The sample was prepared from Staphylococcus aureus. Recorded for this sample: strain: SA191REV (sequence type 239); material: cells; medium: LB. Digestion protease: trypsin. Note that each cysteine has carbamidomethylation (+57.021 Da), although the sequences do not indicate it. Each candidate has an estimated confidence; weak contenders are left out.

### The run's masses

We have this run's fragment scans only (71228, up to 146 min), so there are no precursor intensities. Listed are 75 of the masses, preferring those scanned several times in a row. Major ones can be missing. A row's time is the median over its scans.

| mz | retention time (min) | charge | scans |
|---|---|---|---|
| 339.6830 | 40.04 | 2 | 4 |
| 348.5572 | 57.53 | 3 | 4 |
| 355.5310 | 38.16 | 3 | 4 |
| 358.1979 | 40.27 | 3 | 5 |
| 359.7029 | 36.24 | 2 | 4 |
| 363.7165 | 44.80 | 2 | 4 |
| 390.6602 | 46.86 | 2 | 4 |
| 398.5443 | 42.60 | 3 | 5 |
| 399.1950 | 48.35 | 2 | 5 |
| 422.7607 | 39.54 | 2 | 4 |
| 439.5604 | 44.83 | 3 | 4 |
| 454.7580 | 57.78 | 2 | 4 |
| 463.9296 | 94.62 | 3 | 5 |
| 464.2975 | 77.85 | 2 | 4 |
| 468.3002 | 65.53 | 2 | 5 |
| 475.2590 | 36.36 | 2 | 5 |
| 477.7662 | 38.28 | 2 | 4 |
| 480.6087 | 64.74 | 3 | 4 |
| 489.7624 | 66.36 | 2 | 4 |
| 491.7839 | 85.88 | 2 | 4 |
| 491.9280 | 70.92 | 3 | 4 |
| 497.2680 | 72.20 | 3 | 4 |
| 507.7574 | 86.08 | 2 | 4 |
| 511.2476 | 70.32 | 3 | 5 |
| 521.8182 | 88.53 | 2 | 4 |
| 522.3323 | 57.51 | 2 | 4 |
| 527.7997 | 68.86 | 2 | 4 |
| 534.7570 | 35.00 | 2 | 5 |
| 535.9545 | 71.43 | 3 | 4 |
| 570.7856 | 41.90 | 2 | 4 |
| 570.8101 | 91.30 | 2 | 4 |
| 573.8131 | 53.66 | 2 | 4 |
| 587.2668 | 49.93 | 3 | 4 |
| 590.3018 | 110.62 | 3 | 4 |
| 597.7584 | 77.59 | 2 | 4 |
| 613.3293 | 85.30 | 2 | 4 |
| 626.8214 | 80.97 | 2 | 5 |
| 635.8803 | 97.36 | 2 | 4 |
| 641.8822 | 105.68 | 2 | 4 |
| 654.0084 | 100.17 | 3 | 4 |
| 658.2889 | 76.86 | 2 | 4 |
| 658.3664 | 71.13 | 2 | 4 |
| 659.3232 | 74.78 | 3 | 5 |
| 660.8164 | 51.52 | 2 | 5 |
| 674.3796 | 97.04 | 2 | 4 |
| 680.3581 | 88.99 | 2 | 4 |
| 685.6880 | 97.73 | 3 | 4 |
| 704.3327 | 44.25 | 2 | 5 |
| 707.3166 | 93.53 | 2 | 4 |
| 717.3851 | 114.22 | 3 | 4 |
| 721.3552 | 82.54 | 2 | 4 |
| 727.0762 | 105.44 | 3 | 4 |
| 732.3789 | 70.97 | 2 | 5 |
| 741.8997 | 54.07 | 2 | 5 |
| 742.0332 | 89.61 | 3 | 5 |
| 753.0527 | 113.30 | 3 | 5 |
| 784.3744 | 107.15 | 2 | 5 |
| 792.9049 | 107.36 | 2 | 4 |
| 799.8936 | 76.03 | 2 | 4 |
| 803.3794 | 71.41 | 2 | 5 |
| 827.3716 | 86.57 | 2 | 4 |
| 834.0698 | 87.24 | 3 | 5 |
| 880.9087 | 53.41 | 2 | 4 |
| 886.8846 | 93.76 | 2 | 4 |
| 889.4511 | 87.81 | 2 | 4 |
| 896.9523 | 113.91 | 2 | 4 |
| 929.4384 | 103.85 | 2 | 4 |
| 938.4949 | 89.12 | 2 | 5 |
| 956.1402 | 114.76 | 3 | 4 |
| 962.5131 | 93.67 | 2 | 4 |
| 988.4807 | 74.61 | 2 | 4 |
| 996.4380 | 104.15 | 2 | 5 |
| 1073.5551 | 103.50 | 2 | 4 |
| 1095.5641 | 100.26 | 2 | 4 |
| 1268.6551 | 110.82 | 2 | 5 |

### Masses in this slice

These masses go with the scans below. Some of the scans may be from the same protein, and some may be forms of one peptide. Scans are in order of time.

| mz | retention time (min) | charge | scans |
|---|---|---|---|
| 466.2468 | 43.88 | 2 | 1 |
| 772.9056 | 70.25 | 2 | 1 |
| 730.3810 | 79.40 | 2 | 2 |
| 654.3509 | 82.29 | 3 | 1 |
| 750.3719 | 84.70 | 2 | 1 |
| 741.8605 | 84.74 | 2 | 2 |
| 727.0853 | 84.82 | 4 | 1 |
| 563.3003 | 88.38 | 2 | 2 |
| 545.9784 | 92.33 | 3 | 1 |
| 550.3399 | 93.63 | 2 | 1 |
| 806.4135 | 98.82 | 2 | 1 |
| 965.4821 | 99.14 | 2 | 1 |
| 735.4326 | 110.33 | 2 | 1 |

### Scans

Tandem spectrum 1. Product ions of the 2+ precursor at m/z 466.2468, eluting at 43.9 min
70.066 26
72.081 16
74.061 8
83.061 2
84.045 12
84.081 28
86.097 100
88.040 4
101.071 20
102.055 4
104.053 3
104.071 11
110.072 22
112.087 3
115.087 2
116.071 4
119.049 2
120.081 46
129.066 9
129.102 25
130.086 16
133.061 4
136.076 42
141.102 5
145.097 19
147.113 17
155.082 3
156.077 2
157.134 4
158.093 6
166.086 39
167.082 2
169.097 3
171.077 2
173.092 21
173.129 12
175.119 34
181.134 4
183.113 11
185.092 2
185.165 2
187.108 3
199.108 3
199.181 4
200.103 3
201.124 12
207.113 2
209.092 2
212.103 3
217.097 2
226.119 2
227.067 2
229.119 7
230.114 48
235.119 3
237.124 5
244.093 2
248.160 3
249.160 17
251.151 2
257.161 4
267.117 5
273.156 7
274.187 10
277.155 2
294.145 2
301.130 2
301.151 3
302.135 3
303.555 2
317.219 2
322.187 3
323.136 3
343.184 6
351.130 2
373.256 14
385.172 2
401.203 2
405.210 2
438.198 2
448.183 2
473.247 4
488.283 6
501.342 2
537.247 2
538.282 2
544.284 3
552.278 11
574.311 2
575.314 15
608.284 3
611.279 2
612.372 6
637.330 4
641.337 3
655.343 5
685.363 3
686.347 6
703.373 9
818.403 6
Marked peaks:
  175.12 y1
  274.19 y2
  373.26 y3
  488.28 y4
  575.31 y5
  703.37 y6
  818.40 y7
  229.12 b2
  158.09 y1-NH3
  257.16 y2-NH3
  685.36 y6-H2O
  686.35 y6-NH3
  343.18 y6-H2O++
  201.12 a2
  302.14 internal SDV
  401.20 internal SDVV
  72.08 imm(V)
  84.05 imm(Q-NH3)
  86.10 imm(L/I)
  88.04 imm(D)
  101.07 imm(Q)
  112.09 imm(R-NH3)
Proposed sequence: LDQSDVVR - 99%
Protein: PhoH-like protein (ybeZ, W8UXD9)

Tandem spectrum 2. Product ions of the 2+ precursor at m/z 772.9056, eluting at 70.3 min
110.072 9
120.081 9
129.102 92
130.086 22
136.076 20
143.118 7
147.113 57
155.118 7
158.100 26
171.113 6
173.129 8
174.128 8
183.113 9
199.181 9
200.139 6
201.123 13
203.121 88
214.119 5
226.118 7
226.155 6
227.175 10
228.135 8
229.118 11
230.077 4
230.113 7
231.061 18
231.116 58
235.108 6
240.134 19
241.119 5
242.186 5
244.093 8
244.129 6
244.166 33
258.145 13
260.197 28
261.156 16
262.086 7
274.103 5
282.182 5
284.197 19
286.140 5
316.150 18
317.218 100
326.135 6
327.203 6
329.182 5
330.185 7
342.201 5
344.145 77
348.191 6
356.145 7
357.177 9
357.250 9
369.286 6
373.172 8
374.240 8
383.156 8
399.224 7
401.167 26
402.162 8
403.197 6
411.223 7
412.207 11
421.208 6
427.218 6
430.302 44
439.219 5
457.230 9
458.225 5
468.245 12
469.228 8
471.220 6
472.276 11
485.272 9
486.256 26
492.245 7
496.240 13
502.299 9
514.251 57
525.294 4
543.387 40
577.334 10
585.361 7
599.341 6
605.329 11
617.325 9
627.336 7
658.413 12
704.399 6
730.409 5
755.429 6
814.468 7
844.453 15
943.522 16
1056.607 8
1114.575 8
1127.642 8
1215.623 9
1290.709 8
Marked peaks:
  147.11 y1
  244.17 y2
  357.25 y3
  472.28 y4
  585.36 y5
  814.47 y7
  1114.58 y10
  1215.62 y11
  231.12 b2
  330.19 b3
  129.10 y1-H2O
  130.09 y1-NH3
  226.16 y2-H2O
  399.22 y7-NH3++
  203.12 a2
  240.13 internal VTG-H2O
  258.15 internal VTG
  274.10 internal TGD
  342.20 internal IDL
  357.18 internal QID
  373.17 internal VTGD
  402.16 internal TGDQ
  458.23 internal TQID
Proposed sequence: MVVTGDQTQIDLPK - 99%
Protein: PhoH-like protein (ybeZ, W8UXD9)

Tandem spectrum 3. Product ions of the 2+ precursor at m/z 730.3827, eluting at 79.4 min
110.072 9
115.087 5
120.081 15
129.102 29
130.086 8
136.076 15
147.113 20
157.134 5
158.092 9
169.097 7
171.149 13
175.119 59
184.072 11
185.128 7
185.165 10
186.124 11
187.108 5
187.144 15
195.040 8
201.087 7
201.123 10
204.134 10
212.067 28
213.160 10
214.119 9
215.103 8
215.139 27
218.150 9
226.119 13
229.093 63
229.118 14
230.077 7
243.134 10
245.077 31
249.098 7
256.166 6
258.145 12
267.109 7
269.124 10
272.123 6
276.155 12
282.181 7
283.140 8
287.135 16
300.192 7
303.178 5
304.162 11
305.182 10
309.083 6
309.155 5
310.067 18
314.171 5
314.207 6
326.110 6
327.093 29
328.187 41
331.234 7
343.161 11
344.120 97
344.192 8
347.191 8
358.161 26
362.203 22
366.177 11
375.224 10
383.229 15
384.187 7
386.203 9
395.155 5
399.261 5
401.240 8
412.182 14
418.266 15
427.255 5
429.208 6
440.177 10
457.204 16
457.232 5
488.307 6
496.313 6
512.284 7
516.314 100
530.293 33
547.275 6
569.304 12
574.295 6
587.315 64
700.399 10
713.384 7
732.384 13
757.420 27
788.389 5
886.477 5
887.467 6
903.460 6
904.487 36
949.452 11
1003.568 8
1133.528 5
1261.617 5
Marked peaks:
  147.11 y1
  204.13 y2
  305.18 y3
  362.20 y4
  530.29 y6
  587.32 y7
  700.40 y8
  757.42 y9
  904.49 y10
  229.09 b2
  344.12 b3
  457.20 b4
  129.10 y1-H2O
  130.09 y1-NH3
  186.12 y2-H2O
  187.11 y2-NH3
  344.19 y4-H2O
  512.28 y6-H2O
  569.30 y7-H2O
  886.48 y10-H2O
  887.47 y10-NH3
  212.07 b2-NH3
  326.11 b3-H2O
  327.09 b3-NH3
  440.18 b4-NH3
  429.21 a4
  226.12 internal GPA
  283.14 internal GPAG
  287.14 internal AGTG
  328.19 internal DLV
  343.16 internal NDL
  384.19 internal PAGTG
  120.08 imm(F)
Proposed sequence: NNDLVFGIGPAGTGK - 99%
Protein: PhoH-like protein (ybeZ, W8UXD9)

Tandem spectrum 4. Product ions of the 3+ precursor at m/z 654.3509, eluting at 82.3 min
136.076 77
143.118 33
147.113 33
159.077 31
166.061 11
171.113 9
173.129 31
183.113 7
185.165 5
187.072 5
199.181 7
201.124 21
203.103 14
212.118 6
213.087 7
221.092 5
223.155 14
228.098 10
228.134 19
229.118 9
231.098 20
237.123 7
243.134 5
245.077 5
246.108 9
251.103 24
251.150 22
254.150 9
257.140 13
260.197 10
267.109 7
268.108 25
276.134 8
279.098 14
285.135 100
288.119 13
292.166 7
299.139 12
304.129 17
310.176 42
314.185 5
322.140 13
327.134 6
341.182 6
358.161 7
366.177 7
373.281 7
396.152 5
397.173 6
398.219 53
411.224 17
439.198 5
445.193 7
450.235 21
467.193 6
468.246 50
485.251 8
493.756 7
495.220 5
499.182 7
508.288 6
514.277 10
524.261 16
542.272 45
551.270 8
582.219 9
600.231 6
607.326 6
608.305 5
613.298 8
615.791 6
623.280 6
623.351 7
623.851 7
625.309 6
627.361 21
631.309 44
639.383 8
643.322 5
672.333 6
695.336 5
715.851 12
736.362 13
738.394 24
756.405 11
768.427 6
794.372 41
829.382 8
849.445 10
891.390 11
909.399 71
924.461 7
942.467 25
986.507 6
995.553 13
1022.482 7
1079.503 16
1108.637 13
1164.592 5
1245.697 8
Marked peaks:
  147.11 y1
  260.20 y2
  373.28 y3
  639.38 y5
  768.43 y6
  995.55 y8
  1108.64 y9
  1245.70 y10
  623.35 y10++
  159.08 b2
  246.11 b3
  228.10 b3-H2O
  341.18 b4-H2O
  623.85 y10++ M+1
Proposed sequence: SASLEDIHLNIEHELIK - 90%
Protein: Argininosuccinate lyase (argH, A0A0U1MH41)

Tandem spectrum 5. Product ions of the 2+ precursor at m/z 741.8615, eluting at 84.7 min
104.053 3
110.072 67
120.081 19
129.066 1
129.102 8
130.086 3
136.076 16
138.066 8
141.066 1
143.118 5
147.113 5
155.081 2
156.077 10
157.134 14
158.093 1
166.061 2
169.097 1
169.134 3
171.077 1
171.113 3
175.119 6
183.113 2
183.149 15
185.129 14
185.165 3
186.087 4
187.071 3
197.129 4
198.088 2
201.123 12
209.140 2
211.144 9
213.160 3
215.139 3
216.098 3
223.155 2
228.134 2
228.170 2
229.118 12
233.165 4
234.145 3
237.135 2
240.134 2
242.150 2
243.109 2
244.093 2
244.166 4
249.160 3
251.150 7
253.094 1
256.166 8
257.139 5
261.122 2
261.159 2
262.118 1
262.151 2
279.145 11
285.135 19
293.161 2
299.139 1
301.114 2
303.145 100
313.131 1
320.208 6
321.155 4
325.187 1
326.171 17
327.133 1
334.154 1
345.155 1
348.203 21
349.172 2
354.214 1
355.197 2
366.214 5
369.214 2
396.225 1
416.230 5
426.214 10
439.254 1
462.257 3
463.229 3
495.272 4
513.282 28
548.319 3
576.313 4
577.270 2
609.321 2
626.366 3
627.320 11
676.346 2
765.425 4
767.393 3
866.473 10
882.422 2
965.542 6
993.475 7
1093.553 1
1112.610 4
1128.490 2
Marked peaks:
  147.11 y1
  234.15 y2
  349.17 y3
  462.26 y4
  609.32 y5
  767.39 y7
  882.42 y8
  1128.49 y10
  185.13 b2
  256.17 b3
  129.10 y1-H2O
  130.09 y1-NH3
  157.13 a2
  228.17 a3
  104.05 imm(M)
  120.08 imm(F)
Proposed sequence: AIAVDMDGTFLDSK - 90%
Protein: Hydrolase (supH, A0A0E7PWL2)

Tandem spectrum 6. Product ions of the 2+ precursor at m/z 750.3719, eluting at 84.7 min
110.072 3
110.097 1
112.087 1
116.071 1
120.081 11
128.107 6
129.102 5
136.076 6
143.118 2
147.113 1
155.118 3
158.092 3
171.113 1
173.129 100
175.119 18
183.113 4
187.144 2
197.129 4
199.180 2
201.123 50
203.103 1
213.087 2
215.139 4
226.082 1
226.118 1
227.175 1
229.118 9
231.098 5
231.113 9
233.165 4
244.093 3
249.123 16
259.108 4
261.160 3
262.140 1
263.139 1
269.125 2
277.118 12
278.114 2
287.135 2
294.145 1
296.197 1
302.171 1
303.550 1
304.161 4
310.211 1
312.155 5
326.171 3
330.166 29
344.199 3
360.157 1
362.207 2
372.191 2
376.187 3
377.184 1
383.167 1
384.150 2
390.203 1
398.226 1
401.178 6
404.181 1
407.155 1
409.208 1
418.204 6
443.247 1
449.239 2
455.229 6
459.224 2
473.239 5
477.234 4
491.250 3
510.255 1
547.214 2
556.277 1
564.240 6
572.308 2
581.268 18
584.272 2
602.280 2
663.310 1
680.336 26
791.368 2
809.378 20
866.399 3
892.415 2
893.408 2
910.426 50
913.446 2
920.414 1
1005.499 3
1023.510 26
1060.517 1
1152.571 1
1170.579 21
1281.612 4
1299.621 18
Marked peaks:
  147.11 y1
  510.26 y4
  910.43 y9
  1023.51 y10
  1170.58 y11
  229.12 b2
  330.17 b3
  477.23 b4
  129.10 y1-H2O
  892.42 y9-H2O
  893.41 y9-NH3
  1005.50 y10-H2O
  1152.57 y11-H2O
  312.16 b3-H2O
  459.22 b4-H2O
  572.31 b5-H2O
  201.12 a2
  302.17 a3
  449.24 a4
  287.14 internal AASG
  344.20 internal ITF-H2O
  362.21 internal ITF
  407.16 internal NQ[Deamidated]Y
  120.08 imm(F)
  136.08 imm(Y)
Proposed sequence: DITFIAASGNQ[Deamidated]YAK - 75%; else DITFIAASGN[Deamidated]QYAK - 10%
The fragments leave the site open.
Protein: Hydrolase (supH, A0A0E7PWL2)

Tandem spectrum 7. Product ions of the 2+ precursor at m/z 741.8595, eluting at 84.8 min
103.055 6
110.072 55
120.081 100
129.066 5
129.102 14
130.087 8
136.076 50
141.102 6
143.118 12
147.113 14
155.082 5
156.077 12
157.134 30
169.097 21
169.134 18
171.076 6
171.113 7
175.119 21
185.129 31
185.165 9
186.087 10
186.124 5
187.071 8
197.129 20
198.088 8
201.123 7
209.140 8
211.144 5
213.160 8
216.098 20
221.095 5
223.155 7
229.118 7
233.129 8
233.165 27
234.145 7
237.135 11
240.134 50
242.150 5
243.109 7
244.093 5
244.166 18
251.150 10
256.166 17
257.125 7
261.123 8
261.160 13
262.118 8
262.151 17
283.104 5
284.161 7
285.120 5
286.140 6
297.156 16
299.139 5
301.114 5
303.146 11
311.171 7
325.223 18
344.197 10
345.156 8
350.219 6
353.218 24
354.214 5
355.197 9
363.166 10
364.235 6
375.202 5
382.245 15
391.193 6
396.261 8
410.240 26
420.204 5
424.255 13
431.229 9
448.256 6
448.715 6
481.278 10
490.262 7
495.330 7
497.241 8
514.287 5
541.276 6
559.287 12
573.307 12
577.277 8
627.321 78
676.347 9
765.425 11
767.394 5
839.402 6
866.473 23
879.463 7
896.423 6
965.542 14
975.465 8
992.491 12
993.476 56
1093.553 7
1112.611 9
The same precursor as scan 5 and at about the same time. The peaks in common include scan 5's b2, b3, y1, y2 and y7.
Marked peaks:
  147.11 y1
  234.15 y2
  767.39 y7
  185.13 b2
  256.17 b3
  129.10 y1-H2O
  130.09 y1-NH3
  157.13 a2
  120.08 imm(F)
Proposed sequence: AIAVDMDGTFLDSK - 90%
Protein: Hydrolase (supH, A0A0E7PWL2)

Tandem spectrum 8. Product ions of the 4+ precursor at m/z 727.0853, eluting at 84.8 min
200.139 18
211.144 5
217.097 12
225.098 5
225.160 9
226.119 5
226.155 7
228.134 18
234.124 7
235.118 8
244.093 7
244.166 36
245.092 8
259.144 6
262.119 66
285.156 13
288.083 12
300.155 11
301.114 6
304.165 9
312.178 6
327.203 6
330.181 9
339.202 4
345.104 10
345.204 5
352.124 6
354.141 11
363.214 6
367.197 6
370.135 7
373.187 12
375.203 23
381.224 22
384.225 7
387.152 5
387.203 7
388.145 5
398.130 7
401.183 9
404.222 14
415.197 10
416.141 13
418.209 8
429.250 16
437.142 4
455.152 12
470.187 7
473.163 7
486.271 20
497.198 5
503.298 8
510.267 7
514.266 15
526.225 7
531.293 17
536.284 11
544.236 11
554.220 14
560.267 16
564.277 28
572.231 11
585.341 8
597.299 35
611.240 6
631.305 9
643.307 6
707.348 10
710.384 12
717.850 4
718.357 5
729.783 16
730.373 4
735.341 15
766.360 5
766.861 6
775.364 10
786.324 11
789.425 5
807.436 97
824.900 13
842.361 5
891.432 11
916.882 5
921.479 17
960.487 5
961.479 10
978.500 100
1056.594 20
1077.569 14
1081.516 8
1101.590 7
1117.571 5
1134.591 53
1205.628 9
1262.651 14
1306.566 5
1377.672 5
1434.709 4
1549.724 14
Marked peaks:
  560.27 y5
  631.31 y6
  730.37 y7
  225.10 b2
  729.78 b12++
  786.32 b13++
  916.88 b15++
Proposed sequence: HSYVMENSHDEELFNIASAVAPSNDK via the M+1 peak - 75%
Protein: Hydrolase (supH, A0A0E7PWL2), if the peptide is right

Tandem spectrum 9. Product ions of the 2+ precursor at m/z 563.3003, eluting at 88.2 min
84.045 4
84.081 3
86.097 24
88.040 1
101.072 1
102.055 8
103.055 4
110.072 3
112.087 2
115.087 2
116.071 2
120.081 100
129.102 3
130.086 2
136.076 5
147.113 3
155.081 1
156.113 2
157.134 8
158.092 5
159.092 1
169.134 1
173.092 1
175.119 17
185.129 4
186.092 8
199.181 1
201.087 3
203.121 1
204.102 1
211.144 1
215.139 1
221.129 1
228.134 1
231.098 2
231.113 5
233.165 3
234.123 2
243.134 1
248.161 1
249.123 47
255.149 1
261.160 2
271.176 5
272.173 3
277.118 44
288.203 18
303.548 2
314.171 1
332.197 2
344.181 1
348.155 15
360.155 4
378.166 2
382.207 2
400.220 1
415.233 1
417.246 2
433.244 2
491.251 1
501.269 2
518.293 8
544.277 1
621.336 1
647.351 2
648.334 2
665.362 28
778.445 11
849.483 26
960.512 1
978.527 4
Marked peaks:
  175.12 y1
  288.20 y2
  417.25 y3
  518.29 y4
  665.36 y5
  778.45 y6
  849.48 y7
  978.53 y8
  277.12 b2
  348.16 b3
  158.09 y1-NH3
  271.18 y2-NH3
  400.22 y3-NH3
  501.27 y4-NH3
  647.35 y5-H2O
  648.33 y5-NH3
  960.51 y8-H2O
  249.12 a2
  157.13 internal AI-CO
  173.09 internal EA-CO
  185.13 internal AI
  201.09 internal EA
  215.14 internal EL-CO
  231.10 internal TE
  233.17 internal IF-CO
  243.13 internal EL
  261.16 internal IF
  314.17 internal EAI
  332.20 internal AIF
  344.18 internal TEL
  360.16 internal FTE-H2O
  378.17 internal FTE
  433.24 internal AIFT
  491.25 internal IFTE
  84.05 imm(E-H2O)
  86.10 imm(L/I)
  102.06 imm(E)
  112.09 imm(R-NH3)
  120.08 imm(F)
Proposed sequence: FEAIFTELR - 99%
Protein: Hydrolase (supH, A0A0E7PWL2)

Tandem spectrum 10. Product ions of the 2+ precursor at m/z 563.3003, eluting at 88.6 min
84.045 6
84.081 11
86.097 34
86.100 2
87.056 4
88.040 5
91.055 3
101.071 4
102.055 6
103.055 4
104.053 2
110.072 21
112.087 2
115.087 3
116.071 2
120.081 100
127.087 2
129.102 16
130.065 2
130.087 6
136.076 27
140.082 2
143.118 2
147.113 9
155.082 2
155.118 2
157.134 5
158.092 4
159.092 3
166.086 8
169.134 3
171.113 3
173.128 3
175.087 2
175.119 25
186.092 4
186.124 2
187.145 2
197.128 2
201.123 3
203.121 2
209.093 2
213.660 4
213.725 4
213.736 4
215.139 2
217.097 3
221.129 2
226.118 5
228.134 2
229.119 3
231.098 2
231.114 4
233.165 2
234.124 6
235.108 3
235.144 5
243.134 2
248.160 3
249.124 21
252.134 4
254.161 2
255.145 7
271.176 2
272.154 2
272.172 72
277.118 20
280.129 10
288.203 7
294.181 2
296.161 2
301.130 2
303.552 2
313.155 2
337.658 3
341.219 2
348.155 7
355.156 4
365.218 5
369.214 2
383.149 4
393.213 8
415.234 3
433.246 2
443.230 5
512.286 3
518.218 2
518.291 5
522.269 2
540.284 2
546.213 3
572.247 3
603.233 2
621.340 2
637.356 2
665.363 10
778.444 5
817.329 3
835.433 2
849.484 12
Same precursor as scan 9 and at about the same time. Shared peaks include that scan's b2, b3, y1, y2, y4, y5, y6 and y7.
Marked peaks:
  175.12 y1
  288.20 y2
  518.29 y4
  665.36 y5
  778.44 y6
  849.48 y7
  277.12 b2
  348.16 b3
  158.09 y1-NH3
  271.18 y2-NH3
  443.23 b4-H2O
  249.12 a2
  433.25 internal AIFT
  84.05 imm(E-H2O)
  86.10 imm(L/I)
  102.06 imm(E)
  112.09 imm(R-NH3)
  120.08 imm(F)
Proposed sequence: FEAIFTELR - 99%
Protein: Hydrolase (supH, A0A0E7PWL2)

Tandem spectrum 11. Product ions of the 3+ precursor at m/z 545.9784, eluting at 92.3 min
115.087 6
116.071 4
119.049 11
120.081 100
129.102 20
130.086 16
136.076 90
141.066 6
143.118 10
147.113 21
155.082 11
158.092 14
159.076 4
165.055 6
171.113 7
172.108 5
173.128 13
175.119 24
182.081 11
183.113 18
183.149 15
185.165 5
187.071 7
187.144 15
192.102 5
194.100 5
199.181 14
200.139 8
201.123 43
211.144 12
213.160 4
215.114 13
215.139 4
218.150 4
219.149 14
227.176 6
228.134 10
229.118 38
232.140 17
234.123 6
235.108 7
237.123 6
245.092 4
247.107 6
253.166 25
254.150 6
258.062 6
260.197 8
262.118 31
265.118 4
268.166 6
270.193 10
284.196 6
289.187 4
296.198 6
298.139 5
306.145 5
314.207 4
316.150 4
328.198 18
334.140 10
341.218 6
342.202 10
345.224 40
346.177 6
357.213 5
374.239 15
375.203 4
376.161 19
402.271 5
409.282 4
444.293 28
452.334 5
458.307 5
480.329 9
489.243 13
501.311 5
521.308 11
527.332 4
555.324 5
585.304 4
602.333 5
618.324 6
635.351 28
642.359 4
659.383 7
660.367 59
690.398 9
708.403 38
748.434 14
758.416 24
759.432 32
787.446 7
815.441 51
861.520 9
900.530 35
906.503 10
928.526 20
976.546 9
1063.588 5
Marked peaks:
  175.12 y1
  232.14 y2
  345.22 y3
  444.29 y4
  708.40 y6
  635.35 y11++
  270.19 b2
  480.33 b4
  758.42 b6
  815.44 b7
  928.53 b8
  158.09 y1-NH3
  215.11 y2-NH3
  328.20 y3-NH3
  527.33 y5-H2O
  690.40 y6-H2O
  253.17 b2-NH3
  452.33 a4
  787.45 a7
  900.53 a8
  296.20 internal TVL-H2O
  314.21 internal TVL
  136.08 imm(Y)
Proposed sequence: LRPLYDGLYTVLGR - 99%
Protein: PhoH-like protein (ybeZ, W8UXD9)

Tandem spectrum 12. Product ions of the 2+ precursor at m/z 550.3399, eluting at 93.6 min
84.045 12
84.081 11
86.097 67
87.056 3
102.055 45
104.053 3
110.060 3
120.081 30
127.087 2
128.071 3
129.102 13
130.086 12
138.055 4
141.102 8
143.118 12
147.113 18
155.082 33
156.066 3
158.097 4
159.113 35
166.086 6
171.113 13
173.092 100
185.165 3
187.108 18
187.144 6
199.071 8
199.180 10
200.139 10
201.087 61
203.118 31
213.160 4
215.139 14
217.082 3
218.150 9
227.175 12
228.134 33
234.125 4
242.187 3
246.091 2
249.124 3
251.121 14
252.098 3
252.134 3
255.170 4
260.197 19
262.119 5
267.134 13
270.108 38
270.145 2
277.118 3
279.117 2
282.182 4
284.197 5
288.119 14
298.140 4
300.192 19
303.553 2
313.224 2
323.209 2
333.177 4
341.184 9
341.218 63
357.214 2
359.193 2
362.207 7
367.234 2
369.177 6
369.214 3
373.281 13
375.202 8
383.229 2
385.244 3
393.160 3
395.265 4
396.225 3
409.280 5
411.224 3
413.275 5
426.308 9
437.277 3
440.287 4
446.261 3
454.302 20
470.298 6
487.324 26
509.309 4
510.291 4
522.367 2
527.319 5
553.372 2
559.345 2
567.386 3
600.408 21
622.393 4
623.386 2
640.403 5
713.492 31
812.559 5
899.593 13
Marked peaks:
  147.11 y1
  260.20 y2
  373.28 y3
  487.32 y4
  600.41 y5
  713.49 y6
  812.56 y7
  899.59 y8
  201.09 b2
  288.12 b3
  129.10 y1-H2O
  130.09 y1-NH3
  242.19 y2-H2O
  470.30 y4-NH3
  270.11 b3-H2O
  369.18 b4-H2O
  173.09 a2
  282.18 internal SVL-H2O
  300.19 internal SVL
  341.22 internal LIN
  413.28 internal SVLI
  440.29 internal VLIN
  454.30 internal LINL
  84.05 imm(E-H2O)
  84.08 imm(K-NH3)
  86.10 imm(L/I)
  87.06 imm(N)
  102.06 imm(E)
Proposed sequence: AESVLINLLK - 99%
Protein: PhoH-like protein (ybeZ, W8UXD9)
Apparently also in the isolation window: FMNFLLDAK, 2+, precursor 549.78. Ions: y2 218.15, b2 279.12, y3 333.18, b3 393.16, y4 446.26, y5 559.35

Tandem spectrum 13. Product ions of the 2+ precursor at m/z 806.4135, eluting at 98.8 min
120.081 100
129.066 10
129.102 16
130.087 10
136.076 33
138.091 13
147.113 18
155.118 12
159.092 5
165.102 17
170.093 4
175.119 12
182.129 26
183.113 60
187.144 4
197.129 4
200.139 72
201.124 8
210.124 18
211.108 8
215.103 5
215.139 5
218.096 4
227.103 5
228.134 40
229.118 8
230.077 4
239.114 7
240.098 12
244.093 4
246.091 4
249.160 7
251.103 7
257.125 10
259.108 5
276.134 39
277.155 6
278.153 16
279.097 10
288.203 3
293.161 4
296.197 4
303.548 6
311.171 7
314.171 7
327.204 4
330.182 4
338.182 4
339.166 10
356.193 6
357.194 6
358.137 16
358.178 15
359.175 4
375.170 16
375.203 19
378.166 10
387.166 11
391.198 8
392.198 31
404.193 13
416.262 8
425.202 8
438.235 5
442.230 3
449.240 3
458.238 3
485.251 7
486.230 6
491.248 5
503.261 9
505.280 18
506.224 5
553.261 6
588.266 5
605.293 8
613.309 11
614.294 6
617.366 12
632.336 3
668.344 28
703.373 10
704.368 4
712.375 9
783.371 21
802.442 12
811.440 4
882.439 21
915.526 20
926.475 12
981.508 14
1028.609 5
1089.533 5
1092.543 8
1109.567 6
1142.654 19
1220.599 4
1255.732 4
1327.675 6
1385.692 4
Marked peaks:
  147.11 y1
  278.15 y2
  392.20 y3
  505.28 y4
  668.34 y5
  783.37 y6
  882.44 y7
  981.51 y8
  1109.57 y9
  228.13 b2
  375.20 b3
  503.26 b4
  129.10 y1-H2O
  130.09 y1-NH3
  375.17 y3-NH3
  1092.54 y9-NH3
  1220.60 y10-NH3
  210.12 b2-H2O
  211.11 b2-NH3
  357.19 b3-H2O
  358.18 b3-NH3
  485.25 b4-H2O
  486.23 b4-NH3
  613.31 b5-H2O
  614.29 b5-NH3
  712.38 b6-H2O
  811.44 b7-H2O
  926.48 b8-H2O
  1089.53 b9-H2O
  200.14 a2
  215.10 internal VD
  218.10 internal NM-CO
  246.09 internal NM
  249.16 internal YL-CO
  251.10 internal DY-CO
  257.13 internal QQ
  276.13 internal FQ
  277.16 internal YL
  279.10 internal DY
  314.17 internal VVD
  327.20 internal QVV
  356.19 internal QQV
  359.18 internal LNM
  378.17 internal VDY
  391.20 internal YLN
  404.19 internal FQQ
  442.23 internal QVVD
  491.25 internal VDYL
  506.22 internal DYLN
  120.08 imm(F)
  136.08 imm(Y)
Proposed sequence: QVFQQVVDYLNMK - 99%
Protein: Hydrolase (supH, A0A0E7PWL2)
Apparently also in the isolation window: NDQINILVATDVAAR, 2+, precursor 806.94. Ions: y1 175.12, b2 230.08, b3 358.14, y4 416.26, y6 632.34, y7 703.37, y8 802.44, y9 915.53, y10 1028.61, y11 1142.65, y12 1255.73

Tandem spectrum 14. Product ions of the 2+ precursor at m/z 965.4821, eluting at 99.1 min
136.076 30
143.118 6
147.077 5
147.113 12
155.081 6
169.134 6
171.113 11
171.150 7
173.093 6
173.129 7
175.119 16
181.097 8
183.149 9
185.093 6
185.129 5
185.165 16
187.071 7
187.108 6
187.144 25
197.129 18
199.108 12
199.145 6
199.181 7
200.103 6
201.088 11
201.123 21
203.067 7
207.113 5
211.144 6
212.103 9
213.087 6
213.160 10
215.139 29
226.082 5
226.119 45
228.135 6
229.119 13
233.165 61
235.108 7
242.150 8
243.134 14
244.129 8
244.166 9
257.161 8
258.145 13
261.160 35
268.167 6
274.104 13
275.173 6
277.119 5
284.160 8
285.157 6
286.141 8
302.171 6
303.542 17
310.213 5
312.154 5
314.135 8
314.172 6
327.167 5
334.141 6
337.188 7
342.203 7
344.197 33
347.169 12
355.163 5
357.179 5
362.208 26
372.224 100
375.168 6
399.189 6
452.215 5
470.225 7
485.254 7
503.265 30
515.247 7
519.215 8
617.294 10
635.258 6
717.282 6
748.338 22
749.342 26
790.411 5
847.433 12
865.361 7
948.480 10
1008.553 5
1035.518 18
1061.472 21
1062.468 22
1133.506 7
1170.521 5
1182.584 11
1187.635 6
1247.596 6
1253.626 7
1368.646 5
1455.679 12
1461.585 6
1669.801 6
Marked peaks:
  147.11 y1
  275.17 y2
  372.22 y3
  503.27 y4
  790.41 y7
  847.43 y8
  948.48 y9
  1035.52 y10
  1182.58 y11
  1253.63 y12
  1368.65 y13
  1455.68 y14
  1669.80 y16
  261.16 b2
  362.21 b3
  257.16 y2-H2O
  258.15 y2-NH3
  485.25 y4-H2O
  344.20 b3-H2O
  233.17 a2
  274.10 internal SDA
  284.16 internal TLS-H2O
  302.17 internal TLS
  334.14 internal DAF
Proposed sequence: FITLSDAFSTGSSIMPQK - 99%
Protein: Argininosuccinate lyase (argH, A0A0U1MH41)

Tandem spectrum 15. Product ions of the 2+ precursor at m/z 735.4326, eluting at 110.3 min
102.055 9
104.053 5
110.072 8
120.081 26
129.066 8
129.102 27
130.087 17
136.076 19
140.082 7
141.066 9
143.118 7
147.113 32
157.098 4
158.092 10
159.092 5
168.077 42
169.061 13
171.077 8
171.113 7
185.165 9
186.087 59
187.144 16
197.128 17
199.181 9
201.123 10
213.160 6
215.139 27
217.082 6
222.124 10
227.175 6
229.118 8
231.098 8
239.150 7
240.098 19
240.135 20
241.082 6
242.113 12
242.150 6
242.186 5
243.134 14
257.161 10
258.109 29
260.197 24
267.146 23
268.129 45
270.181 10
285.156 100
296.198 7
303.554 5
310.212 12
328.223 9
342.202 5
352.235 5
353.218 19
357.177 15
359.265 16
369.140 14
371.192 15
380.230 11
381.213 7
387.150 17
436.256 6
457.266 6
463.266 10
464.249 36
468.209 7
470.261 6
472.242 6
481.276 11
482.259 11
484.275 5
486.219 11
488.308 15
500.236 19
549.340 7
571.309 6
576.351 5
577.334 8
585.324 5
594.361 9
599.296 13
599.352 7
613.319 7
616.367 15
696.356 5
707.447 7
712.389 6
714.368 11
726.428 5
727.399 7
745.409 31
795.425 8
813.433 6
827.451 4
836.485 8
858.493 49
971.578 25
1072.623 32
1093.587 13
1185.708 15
Marked peaks:
  147.11 y1
  260.20 y2
  359.27 y3
  488.31 y4
  616.37 y5
  745.41 y6
  858.49 y7
  971.58 y8
  1072.62 y9
  1185.71 y10
  186.09 b2
  285.16 b3
  129.10 y1-H2O
  130.09 y1-NH3
  242.19 y2-H2O
  727.40 y6-H2O
  168.08 b2-H2O
  169.06 b2-NH3
  267.15 b3-H2O
  268.13 b3-NH3
  380.23 b4-H2O
  381.21 b4-NH3
  481.28 b5-H2O
  482.26 b5-NH3
  594.36 b6-H2O
  707.45 b7-H2O
  836.49 b8-H2O
  1093.59 b10-H2O
  158.09 a2
  257.16 a3
  726.43 prec-H2O++
  157.10 internal GV
  185.17 internal VL-CO
  187.14 internal LT-CO
  197.13 internal LT-H2O
  199.18 internal II-CO
  201.12 internal EV-CO
  213.16 internal VL
  215.14 internal LT
  227.18 internal II
  229.12 internal EV
  240.10 internal EQ-H2O
  243.13 internal IE
  258.11 internal EQ
  270.18 internal GVL
  310.21 internal LTI-H2O
  328.22 internal LTI
  342.20 internal EVL
  357.18 internal QEV
  369.14 internal EQE-H2O
  371.19 internal IEQ
  387.15 internal EQE
  457.27 internal TIIE
  470.26 internal QEVL
  484.28 internal IIEQ
  486.22 internal EQEV
  500.24 internal IEQE
  102.06 imm(E)
Proposed sequence: QGVLTIIEQEVLK - 99%
Protein: Hydrolase (supH, A0A0E7PWL2)

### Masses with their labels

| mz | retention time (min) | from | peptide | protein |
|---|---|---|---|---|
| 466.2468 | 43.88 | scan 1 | LDQSDVVR | ybeZ |
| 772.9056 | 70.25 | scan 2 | MVVTGDQTQIDLPK | ybeZ |
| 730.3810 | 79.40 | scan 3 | NNDLVFGIGPAGTGK | ybeZ |
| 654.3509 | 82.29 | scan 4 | SASLEDIHLNIEHELIK | argH |
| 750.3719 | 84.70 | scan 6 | DITFIAASGNQ[Deamidated]YAK (site uncertain) | supH |
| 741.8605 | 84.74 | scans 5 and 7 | AIAVDMDGTFLDSK | supH |
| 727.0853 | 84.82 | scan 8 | HSYVMENSHDEELFNIASAVAPSNDK via the M+1 peak (uncertain) | supH, if the peptide is right |
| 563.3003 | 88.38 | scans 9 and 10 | FEAIFTELR | supH |
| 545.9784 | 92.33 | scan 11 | LRPLYDGLYTVLGR | ybeZ |
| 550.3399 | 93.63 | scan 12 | AESVLINLLK | ybeZ |
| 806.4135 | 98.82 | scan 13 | QVFQQVVDYLNMK | supH |
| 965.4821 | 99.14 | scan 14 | FITLSDAFSTGSSIMPQK | argH |
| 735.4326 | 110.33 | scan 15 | QGVLTIIEQEVLK | supH |

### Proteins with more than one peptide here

- Scans 1, 2, 3, 11 and 12: 5 peptides of PhoH-like protein (ybeZ, W8UXD9). These scans cover residues 55-64, 125-139, 187-200, 256-269 and 293-300 of its 315 residues.
- Scans 4 and 14: 2 peptides of Argininosuccinate lyase (argH, A0A0U1MH41). These scans cover residues 84-100 and 272-289 of its 464 residues.
- Scans 5, 6, 7, 9, 10, 13 and 15: 5 peptides of Hydrolase (supH, A0A0E7PWL2). These scans cover residues 4-17, 25-33, 36-49, 84-96 and 253-265 of its 266 residues. Scan 8 may belong here too.